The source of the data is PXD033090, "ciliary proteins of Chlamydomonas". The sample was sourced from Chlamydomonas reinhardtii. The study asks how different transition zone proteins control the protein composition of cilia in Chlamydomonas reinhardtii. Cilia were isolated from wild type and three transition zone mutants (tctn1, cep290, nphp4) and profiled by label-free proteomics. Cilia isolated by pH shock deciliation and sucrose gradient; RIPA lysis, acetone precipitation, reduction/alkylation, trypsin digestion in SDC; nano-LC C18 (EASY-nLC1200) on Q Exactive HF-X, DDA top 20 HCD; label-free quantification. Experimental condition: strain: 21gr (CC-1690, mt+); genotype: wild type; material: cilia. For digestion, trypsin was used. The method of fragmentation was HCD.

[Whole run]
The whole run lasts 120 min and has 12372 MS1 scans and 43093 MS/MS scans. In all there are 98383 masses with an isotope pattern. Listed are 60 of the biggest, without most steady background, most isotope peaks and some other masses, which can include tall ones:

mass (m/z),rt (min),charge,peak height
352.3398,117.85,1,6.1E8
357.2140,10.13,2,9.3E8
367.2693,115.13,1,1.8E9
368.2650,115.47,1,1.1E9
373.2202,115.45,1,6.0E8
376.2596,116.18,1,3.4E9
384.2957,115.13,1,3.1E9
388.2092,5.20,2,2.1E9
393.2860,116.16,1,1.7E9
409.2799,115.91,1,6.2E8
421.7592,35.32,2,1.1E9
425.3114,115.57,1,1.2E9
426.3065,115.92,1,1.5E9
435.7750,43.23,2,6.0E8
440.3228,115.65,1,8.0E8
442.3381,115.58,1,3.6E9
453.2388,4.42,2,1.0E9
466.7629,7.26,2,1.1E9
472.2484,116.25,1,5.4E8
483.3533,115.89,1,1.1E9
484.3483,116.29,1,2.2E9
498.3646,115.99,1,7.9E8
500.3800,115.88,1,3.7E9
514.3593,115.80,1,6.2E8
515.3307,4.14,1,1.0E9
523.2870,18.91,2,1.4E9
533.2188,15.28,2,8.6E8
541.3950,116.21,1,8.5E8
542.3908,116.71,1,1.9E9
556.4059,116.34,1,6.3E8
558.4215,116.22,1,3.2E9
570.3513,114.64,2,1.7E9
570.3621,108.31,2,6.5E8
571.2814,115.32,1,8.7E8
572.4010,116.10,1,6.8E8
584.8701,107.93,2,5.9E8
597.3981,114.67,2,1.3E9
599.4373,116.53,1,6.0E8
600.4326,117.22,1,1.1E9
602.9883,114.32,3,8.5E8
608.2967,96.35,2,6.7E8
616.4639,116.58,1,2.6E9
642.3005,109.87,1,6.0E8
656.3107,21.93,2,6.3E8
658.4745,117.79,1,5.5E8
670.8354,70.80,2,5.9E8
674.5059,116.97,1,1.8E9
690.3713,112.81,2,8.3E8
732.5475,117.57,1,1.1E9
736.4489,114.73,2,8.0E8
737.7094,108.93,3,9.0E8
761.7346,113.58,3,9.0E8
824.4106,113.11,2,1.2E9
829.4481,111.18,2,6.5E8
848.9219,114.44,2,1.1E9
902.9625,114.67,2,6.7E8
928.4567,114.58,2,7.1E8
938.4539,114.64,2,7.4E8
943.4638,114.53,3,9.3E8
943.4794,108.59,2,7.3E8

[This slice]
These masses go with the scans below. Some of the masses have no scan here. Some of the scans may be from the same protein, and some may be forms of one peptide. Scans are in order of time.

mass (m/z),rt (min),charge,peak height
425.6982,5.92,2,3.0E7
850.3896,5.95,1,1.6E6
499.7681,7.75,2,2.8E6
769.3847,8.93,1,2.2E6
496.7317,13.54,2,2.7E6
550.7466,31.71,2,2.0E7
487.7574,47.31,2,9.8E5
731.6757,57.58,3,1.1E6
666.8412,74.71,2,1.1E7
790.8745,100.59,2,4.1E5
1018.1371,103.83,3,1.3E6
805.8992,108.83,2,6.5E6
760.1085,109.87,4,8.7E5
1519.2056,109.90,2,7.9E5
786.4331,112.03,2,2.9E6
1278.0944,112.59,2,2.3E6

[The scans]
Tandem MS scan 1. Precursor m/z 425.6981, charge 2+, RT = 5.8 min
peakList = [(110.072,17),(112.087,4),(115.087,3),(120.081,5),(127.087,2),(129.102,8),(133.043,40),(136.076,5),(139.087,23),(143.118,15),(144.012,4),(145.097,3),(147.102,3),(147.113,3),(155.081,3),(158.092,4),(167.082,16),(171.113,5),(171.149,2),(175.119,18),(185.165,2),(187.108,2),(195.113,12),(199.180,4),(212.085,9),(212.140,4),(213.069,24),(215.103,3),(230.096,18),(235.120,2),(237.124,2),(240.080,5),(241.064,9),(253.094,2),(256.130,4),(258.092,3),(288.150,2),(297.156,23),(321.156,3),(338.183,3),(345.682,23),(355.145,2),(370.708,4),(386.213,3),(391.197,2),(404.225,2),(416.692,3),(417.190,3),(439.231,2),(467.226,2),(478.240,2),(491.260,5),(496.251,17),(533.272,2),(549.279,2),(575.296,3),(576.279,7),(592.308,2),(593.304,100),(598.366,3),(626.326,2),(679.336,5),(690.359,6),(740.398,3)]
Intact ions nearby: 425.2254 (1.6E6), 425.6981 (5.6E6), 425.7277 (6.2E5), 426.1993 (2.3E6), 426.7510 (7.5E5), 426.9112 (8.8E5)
Annotation: imm(R-17) 112.087; internal PG-28 127.087; a1 133.043; imm(Y) 136.076; internal PG 155.081; y1-17 158.092; y1 175.119; internal PP 195.113; a2 230.096; b2-18 240.080; internal PGT 256.130; b2 258.092; y5-18^2+ 288.150; y5^2+ 297.156; y2-17 321.156; y2 338.183; y6^2+ 345.682; b3 355.145; prec-18^2+ 416.692; prec-18^2+ isotope 417.190; y3 439.231; y4-18 478.240; y4 496.251; y5-18 575.296; y5-17 576.279; y5 593.304; y6 690.359
Candidates, best first:
1) C(+57.02)PPGTYR: 0.99
Source protein: Tyrosine-protein kinase ephrin type A/B receptor-like domain-containing protein (CHLRE_16g650600v5, A8J9H7)

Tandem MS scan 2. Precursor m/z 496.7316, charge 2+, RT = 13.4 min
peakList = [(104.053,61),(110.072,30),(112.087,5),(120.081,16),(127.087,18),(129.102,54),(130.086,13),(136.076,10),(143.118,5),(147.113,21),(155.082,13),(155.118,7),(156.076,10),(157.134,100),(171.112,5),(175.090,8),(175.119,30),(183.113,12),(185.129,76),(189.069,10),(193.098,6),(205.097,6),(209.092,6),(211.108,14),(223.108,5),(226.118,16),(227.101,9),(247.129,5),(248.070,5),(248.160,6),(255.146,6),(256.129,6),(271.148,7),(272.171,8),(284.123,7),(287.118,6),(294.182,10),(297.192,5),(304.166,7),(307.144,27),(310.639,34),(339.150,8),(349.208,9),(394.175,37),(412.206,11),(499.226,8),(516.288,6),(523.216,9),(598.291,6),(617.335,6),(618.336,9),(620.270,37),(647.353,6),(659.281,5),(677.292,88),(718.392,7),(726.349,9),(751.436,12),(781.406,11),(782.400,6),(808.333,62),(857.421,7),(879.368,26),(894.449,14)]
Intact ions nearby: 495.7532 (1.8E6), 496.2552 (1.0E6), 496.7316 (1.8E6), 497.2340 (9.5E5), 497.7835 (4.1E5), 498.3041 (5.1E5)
Annotation: imm(M) 104.053; internal GP-28 127.087; y1-18 129.102; y1-17 130.086; y1 147.113; internal GP 155.082; a2 157.134; b2 185.129; internal MG 189.069; internal PE-18 209.092; internal PE 227.101; internal SC(+57.02) 248.070; internal GPE 284.123; y2 307.144; y5^2+ 310.639; y6^2+ 339.150; y3 394.175; y4 523.216; y5 620.270; y6-18 659.281; y6 677.292; y7 808.333; y8 879.368
Candidates, best first:
1) LAMGPESC(+57.02)K: 0.99
Source protein: Tyrosine-protein kinase ephrin type A/B receptor-like domain-containing protein (CHLRE_16g650600v5, A8J9H7)

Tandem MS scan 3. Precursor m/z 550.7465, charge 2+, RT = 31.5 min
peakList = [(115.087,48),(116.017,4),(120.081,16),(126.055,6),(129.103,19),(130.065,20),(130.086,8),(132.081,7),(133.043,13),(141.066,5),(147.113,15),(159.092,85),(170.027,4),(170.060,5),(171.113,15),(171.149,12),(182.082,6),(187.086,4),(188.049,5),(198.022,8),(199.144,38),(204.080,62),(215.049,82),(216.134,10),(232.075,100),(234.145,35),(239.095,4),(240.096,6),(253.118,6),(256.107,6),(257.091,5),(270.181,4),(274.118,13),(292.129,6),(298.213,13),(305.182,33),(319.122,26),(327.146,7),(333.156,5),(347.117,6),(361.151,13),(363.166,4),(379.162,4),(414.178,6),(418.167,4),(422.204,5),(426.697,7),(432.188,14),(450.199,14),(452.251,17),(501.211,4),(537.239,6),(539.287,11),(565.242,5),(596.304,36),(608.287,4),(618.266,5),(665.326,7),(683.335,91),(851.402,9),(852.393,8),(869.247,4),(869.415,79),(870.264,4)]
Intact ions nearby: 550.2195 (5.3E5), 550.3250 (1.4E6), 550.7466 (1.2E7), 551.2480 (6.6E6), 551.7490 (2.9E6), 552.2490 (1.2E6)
Annotation: imm(F) 120.081; y1-18 129.103; y1-17 130.086; imm(C(cam)) 133.043; y1 147.113; imm(W) 159.092; a2 204.080; y2-18 216.134; b2 232.075; y2 234.145; internal WS-18 256.107; internal WS 274.118; internal GSF 292.129; y3 305.182; internal C(+57.02)W-28 319.122; internal C(+57.02)W 347.117; internal GSFA 363.166; internal SGSF 379.162; y8-17^2+ 426.697; y4 452.251; y5 539.287; y6 596.304; y7-18 665.326; y7 683.335; y8-18 851.402; y8-17 852.393; y8 869.415
Candidates, best first:
1) AC(+57.02)WSGSFASK: 0.99
Source protein: Tyrosine-protein kinase ephrin type A/B receptor-like domain-containing protein (CHLRE_16g650600v5, A8J9H7)

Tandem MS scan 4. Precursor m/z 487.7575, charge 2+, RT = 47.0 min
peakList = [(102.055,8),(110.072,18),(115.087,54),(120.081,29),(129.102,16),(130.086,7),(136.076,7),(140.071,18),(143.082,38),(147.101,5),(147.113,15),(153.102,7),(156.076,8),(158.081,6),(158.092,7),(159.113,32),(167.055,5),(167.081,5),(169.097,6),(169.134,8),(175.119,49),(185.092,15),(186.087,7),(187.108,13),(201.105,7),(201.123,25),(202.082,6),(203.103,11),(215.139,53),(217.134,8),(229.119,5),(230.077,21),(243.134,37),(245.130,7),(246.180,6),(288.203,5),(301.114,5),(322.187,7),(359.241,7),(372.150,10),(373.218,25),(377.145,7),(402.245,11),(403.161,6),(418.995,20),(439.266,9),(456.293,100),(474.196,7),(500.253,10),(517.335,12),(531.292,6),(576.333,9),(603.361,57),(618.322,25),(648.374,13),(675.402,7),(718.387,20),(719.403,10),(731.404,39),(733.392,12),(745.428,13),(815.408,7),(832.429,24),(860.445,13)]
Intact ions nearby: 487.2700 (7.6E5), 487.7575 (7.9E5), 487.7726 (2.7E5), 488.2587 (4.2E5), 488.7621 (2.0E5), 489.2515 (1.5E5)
Annotation: a2 115.087; imm(F) 120.081; b2 143.082; y1-17 158.092; y1 175.119; y2 288.203; internal AND 301.114; y3 359.241; b4 372.150; internal NDF 377.145; y4-17 439.266; y4 456.293; internal NDFP 474.196; y5 603.361; y6 718.387; y7-17 815.408; y7 832.429
Candidates, best first:
1) AANDFPALR: 0.99
Source protein: Tyrosine-protein kinase ephrin type A/B receptor-like domain-containing protein (CHLRE_16g650600v5, A8J9H7)

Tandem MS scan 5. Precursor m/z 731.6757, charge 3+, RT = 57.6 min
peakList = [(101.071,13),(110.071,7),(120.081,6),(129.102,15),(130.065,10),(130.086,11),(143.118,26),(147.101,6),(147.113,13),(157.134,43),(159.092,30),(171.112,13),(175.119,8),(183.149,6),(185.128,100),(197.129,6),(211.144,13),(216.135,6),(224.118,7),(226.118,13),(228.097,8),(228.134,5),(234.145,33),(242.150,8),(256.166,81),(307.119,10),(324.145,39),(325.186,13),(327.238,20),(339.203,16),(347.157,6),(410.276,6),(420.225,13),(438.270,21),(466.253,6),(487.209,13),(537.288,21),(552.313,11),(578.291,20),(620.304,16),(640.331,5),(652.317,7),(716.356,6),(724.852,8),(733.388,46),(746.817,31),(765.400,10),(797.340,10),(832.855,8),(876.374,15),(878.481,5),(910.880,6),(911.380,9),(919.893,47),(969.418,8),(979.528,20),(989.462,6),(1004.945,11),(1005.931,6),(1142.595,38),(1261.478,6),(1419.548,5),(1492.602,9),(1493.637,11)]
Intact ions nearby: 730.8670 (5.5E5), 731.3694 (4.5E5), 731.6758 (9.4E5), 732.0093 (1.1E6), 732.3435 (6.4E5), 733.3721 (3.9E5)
Annotation: y1-18 129.102; y1-17 130.086; internal AV-28 143.118; y1 147.113; a2 157.134; imm(W) 159.092; internal AV 171.112; b2 185.128; y2-18 216.135; y2 234.145; internal AAV 242.150; b3 256.166; internal SSAT 347.157; y3 420.225; y5 578.291; y12^2+ 746.817; y13^2+ 797.340; y14^2+ 832.855; y15^2+ 876.374; y16-18^2+ 910.880; y16-17^2+ 911.380; y16^2+ 919.893; y17^2+ 969.418; y18^2+ 1004.945
Candidates, best first:
1) LAAVSSATPC(+57.02)RPC(+57.02)EDGTWSK: 0.99
Source protein: Tyrosine-protein kinase ephrin type A/B receptor-like domain-containing protein (CHLRE_16g650600v5, A8J9H7)

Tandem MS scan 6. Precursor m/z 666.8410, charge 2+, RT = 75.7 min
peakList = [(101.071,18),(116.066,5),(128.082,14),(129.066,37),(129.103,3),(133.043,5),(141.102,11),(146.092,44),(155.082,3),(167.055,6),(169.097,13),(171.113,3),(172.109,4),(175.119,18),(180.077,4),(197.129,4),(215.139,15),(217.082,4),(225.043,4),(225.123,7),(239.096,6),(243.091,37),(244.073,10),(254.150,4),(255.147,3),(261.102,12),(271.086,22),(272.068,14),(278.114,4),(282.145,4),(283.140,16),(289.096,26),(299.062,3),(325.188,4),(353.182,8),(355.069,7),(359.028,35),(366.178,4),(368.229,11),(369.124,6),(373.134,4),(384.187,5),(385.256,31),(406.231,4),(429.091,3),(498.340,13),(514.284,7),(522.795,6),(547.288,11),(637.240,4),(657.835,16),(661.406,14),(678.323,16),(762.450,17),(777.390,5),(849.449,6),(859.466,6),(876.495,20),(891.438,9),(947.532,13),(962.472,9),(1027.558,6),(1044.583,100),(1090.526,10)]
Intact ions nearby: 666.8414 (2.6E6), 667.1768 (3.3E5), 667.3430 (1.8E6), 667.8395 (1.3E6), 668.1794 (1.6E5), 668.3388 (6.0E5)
Annotation: a1 101.071; imm(C(cam)) 133.043; internal PA-28 141.102; internal PA 169.097; y1 175.119; a2 261.102; b2-18 271.086; b2-17 272.068; internal PAN 283.140; b2 289.096; y3-17 368.229; b3-17 369.124; internal PANT 384.187; y3 385.256; y4 498.340; y9-17^2+ 514.284; y9^2+ 522.795; prec-18^2+ 657.835; y5 661.406; y6 762.450; y7-17 859.466; y7 876.495; y8 947.532; y9-17 1027.558; y9 1044.583
Candidates, best first:
1) QC(+57.02)PANTYLPLR: 0.99
Source protein: Tyrosine-protein kinase ephrin type A/B receptor-like domain-containing protein (CHLRE_16g650600v5, A8J9H7)

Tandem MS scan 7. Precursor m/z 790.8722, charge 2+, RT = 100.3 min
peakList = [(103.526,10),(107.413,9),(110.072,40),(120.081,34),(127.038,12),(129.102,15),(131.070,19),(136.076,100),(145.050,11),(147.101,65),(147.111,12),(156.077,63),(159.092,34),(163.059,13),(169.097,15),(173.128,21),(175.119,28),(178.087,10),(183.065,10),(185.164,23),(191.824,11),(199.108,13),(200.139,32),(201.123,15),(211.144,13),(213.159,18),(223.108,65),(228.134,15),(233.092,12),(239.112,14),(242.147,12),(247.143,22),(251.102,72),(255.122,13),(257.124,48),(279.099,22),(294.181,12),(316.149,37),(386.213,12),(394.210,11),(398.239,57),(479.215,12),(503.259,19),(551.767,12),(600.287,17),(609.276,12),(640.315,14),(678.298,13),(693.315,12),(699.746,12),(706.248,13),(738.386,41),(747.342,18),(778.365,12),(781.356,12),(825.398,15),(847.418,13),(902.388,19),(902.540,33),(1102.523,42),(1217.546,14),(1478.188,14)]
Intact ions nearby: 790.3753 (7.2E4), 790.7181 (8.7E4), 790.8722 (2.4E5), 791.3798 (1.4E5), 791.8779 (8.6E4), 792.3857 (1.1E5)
Annotation: imm(H) 110.072; imm(F) 120.081; imm(Y) 136.076; y1 156.077; internal SI-28 173.128; internal PT 199.108; internal SI 201.123; a2 223.108; b2-18 233.092; y2-18 239.112; internal FV 247.143; b2 251.102; y2 257.124; internal SID 316.149; b4 479.215; y4 503.259; y9^2+ 551.767; y10-18^2+ 600.287; y10^2+ 609.276; y5 640.315; internal PTTYHF 747.342; b7 778.365; y9 1102.523; y10 1217.546
Candidates, best first:
1) YSIDPTTYHFVTH: 0.99
Source protein: Tyrosine-protein kinase ephrin type A/B receptor-like domain-containing protein (CHLRE_16g650600v5, A8J9H7)

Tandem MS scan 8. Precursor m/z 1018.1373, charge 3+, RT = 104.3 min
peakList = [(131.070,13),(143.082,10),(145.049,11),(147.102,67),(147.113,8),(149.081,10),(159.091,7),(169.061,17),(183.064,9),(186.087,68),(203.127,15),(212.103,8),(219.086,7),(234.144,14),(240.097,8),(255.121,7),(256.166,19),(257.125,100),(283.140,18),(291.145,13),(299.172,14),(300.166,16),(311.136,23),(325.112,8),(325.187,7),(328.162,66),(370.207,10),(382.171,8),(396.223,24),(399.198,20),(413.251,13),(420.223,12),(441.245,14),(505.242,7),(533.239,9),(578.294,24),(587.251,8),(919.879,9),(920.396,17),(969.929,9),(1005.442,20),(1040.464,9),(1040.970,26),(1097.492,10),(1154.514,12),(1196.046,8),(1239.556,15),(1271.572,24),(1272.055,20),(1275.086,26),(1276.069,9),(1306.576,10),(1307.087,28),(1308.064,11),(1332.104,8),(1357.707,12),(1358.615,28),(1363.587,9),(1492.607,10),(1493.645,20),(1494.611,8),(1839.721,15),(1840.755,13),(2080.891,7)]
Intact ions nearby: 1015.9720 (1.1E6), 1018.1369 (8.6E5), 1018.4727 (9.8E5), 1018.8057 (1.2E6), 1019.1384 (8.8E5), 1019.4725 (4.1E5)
Against scan 5, the neutral mass is about 859.38 Da heavier. Shared peaks include that scan's y1, y2, y3 and y5.
Annotation: y1 147.113; imm(W) 159.091; b2-17 169.061; b2 186.087; y2 234.144; b3-17 240.097; internal AAI 256.166; b3 257.125; internal NLA 299.172; a4 300.166; b4-17 311.136; b4 328.162; internal NLAA 370.207; a5 413.251; y3 420.223; b5 441.245; y5 578.294; y19^2+ 1040.464; y24^2+ 1306.576; y24^2+ isotope 1307.087
Candidates, best first:
1) GQAAIASM(+15.99)NLAAVSSATPC(+57.02)RPC(+57.02)EDGTWSK: 0.90
Source protein: Tyrosine-protein kinase ephrin type A/B receptor-like domain-containing protein (CHLRE_16g650600v5, A8J9H7)

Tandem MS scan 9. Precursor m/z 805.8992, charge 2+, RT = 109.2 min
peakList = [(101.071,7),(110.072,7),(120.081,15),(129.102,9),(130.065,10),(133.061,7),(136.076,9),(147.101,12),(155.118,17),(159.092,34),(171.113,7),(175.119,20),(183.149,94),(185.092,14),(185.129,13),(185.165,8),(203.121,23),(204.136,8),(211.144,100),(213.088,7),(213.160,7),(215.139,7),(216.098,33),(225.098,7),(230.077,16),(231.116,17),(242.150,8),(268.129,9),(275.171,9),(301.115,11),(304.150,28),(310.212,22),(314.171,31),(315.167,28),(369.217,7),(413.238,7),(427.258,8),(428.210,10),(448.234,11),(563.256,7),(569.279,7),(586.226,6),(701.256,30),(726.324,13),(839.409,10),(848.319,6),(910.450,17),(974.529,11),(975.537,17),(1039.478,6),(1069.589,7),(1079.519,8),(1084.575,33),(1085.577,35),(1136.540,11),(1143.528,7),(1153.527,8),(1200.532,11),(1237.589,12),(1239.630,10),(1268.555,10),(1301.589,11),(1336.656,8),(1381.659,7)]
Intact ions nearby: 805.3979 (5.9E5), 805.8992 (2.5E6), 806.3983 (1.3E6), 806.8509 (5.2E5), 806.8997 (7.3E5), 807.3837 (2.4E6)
Annotation: imm(F) 120.081; y1-18 129.102; a2 183.149; y2 204.136; b2 211.144; y3 275.171; b3 310.212; y10-18^2+ 563.256; y5 569.279; y10-64 1079.519; y11-64 1136.540; y10 1143.528; y11 1200.532; y12-64 1237.589; y12 1301.589; y13-64 1336.656
Candidates, best first:
1) PIVTGPDTNFFM(+15.99)AGK: 0.99
Source protein: Tyrosine-protein kinase ephrin type A/B receptor-like domain-containing protein (CHLRE_16g650600v5, A8J9H7)

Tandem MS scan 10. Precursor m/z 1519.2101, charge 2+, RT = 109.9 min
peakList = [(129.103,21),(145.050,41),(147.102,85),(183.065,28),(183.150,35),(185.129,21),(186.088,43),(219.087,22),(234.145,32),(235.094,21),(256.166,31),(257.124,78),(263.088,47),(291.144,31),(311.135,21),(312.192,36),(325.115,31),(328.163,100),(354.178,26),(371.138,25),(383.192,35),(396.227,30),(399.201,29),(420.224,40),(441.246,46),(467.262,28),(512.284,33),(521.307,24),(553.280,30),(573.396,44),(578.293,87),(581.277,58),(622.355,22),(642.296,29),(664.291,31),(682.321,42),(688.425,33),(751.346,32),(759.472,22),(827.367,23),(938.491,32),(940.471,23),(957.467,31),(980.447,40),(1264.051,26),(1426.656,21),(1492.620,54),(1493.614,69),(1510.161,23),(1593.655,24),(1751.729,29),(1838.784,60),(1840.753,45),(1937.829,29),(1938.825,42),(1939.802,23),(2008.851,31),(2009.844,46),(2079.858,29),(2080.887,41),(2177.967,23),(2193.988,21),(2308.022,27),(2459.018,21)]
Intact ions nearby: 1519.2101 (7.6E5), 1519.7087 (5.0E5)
Annotation: y1-18 129.103; b2 186.088; y2 234.145; internal AAI 256.166; b3 257.124; b4-17 311.135; b4 328.163; y3 420.224; b5 441.246; b6 512.284; y5 578.293; b9-17 827.367; b10-17 940.471; b10 957.467; y12 1492.620; y12 isotope 1493.614; prec-17^2+ 1510.161; y13 1593.655; y15 1751.729; y16 1838.784; y17 1937.829; y17 isotope 1938.825; y18 2008.851; y18 isotope 2009.844
Candidates, best first:
1) GQAAIASMNLAAVSSATPC(+57.02)RPC(+57.02)EDGTWSK via the M+1 peak: 0.95
Source protein: Tyrosine-protein kinase ephrin type A/B receptor-like domain-containing protein (CHLRE_16g650600v5, A8J9H7)

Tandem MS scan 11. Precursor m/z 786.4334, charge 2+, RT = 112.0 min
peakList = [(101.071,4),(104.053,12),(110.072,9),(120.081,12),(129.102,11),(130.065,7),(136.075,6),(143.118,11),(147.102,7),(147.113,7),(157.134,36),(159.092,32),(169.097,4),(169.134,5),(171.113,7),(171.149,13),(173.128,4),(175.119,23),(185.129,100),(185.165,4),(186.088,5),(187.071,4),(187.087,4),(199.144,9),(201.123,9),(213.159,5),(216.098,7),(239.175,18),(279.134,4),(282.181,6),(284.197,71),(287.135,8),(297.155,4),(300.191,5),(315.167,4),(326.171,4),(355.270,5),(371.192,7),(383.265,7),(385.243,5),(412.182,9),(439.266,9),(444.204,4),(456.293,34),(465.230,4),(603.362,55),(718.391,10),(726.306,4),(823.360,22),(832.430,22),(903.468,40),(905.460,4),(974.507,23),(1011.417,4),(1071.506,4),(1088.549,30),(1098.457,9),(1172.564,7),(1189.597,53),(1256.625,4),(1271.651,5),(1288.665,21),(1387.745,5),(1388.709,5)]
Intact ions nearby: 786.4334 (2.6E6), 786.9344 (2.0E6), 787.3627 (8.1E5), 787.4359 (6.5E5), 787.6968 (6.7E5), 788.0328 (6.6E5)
Relative to scan 4, the neutral mass is about 597.35 Da heavier. Recurring here: scan 4's y1, y4, y5, y6 and y7.
Annotation: imm(F) 120.081; a2 157.134; internal PA 169.097; internal VV-28 171.149; internal VT-28 173.128; y1 175.119; b2 185.129; internal LV-28 185.165; internal NA 186.088; internal VV 199.144; internal VT 201.123; internal LV 213.159; internal TN 216.098; internal PAL 282.181; b3 284.197; internal TNA 287.135; internal VTN-18 297.155; internal VVT 300.191; internal VTN 315.167; a4 355.270; b4 383.265; y4-17 439.266; y4 456.293; y5 603.362; y6 718.391; y7 832.430; y8 903.468; y9 974.507; y10 1088.549; y11-17 1172.564; y11 1189.597; y12 1288.665; y13 1387.745
Candidates, best first:
1) ALVVTNAANDFPALR: 0.99
Source protein: Tyrosine-protein kinase ephrin type A/B receptor-like domain-containing protein (CHLRE_16g650600v5, A8J9H7)

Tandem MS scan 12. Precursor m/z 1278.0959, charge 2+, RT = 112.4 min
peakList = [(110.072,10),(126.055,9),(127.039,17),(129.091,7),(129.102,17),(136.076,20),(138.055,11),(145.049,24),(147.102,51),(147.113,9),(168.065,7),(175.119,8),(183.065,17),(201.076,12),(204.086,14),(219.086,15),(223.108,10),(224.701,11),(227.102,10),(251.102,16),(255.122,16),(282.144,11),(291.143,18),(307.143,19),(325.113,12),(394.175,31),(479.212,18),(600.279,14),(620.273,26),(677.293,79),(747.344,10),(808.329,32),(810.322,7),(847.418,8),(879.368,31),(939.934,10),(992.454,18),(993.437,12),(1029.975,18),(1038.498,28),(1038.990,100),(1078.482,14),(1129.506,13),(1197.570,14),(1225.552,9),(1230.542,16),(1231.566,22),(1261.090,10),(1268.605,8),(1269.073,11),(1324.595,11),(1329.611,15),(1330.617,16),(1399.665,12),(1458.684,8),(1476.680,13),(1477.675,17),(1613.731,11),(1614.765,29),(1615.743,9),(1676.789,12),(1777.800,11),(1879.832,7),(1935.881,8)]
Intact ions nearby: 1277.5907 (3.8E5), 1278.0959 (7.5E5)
Annotation: imm(H) 110.072; y1-18 129.102; imm(Y) 136.076; y1 147.113; a2 223.108; internal PE 227.102; b2 251.102; y2 307.143; y3 394.175; b4 479.212; internal PTTYH 600.279; y5 620.273; y6 677.293; internal PTTYHF 747.344; y7 808.329; y8 879.368; y9 992.454; y18-17^2+ 1029.975; y18^2+ 1038.498; y18^2+ isotope 1038.990; b9 1078.482; y10 1129.506; b10 1225.552; y11 1230.542; prec-18^2+ 1268.605; prec-17^2+ 1269.073; b11 1324.595; y12 1329.611; y12 isotope 1330.617; y13-18 1458.684; y13 1476.680; y13 isotope 1477.675; y14 1613.731
Candidates, best first:
1) YSIDPTTYHFVTHLAMGPESC(+57.02)K via the M+1 peak: 0.99
Source protein: Tyrosine-protein kinase ephrin type A/B receptor-like domain-containing protein (CHLRE_16g650600v5, A8J9H7)

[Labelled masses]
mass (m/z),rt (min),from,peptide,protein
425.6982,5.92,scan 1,C(+57.02)PPGTYR,Tyrosine-protein kinase ephrin type A/B receptor-like domain-containing protein (A8J9H7)
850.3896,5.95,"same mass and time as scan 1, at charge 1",C(+57.02)PPGTYR,Tyrosine-protein kinase ephrin type A/B receptor-like domain-containing protein (A8J9H7)
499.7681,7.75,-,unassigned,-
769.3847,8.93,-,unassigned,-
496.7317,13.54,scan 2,LAMGPESC(+57.02)K,Tyrosine-protein kinase ephrin type A/B receptor-like domain-containing protein (A8J9H7)
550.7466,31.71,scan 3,AC(+57.02)WSGSFASK,Tyrosine-protein kinase ephrin type A/B receptor-like domain-containing protein (A8J9H7)
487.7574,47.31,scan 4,AANDFPALR,Tyrosine-protein kinase ephrin type A/B receptor-like domain-containing protein (A8J9H7)
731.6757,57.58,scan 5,LAAVSSATPC(+57.02)RPC(+57.02)EDGTWSK,Tyrosine-protein kinase ephrin type A/B receptor-like domain-containing protein (A8J9H7)
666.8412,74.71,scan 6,QC(+57.02)PANTYLPLR,Tyrosine-protein kinase ephrin type A/B receptor-like domain-containing protein (A8J9H7)
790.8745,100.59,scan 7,YSIDPTTYHFVTH,Tyrosine-protein kinase ephrin type A/B receptor-like domain-containing protein (A8J9H7)
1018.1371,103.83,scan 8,GQAAIASM(+15.99)NLAAVSSATPC(+57.02)RPC(+57.02)EDGTWSK,Tyrosine-protein kinase ephrin type A/B receptor-like domain-containing protein (A8J9H7)
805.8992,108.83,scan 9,PIVTGPDTNFFM(+15.99)AGK,Tyrosine-protein kinase ephrin type A/B receptor-like domain-containing protein (A8J9H7)
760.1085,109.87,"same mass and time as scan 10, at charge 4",GQAAIASMNLAAVSSATPC(+57.02)RPC(+57.02)EDGTWSK via the M+1 peak,Tyrosine-protein kinase ephrin type A/B receptor-like domain-containing protein (A8J9H7)
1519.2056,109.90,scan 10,GQAAIASMNLAAVSSATPC(+57.02)RPC(+57.02)EDGTWSK via the M+1 peak,Tyrosine-protein kinase ephrin type A/B receptor-like domain-containing protein (A8J9H7)
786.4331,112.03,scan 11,ALVVTNAANDFPALR,Tyrosine-protein kinase ephrin type A/B receptor-like domain-containing protein (A8J9H7)
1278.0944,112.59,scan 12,YSIDPTTYHFVTHLAMGPESC(+57.02)K via the M+1 peak,Tyrosine-protein kinase ephrin type A/B receptor-like domain-containing protein (A8J9H7)

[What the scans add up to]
- Scans 1, 2, 3, 4, 5, 6, 7, 8, 9, 10, 11 and 12: 11 peptides of Tyrosine-protein kinase ephrin type A/B receptor-like domain-containing protein (CHLRE_16g650600v5, A8J9H7). These scans cover residues 1264-1285, 1360-1399, 1408-1414, 1498-1512, 1528-1542 and 1612-1621 of its 1987 residues.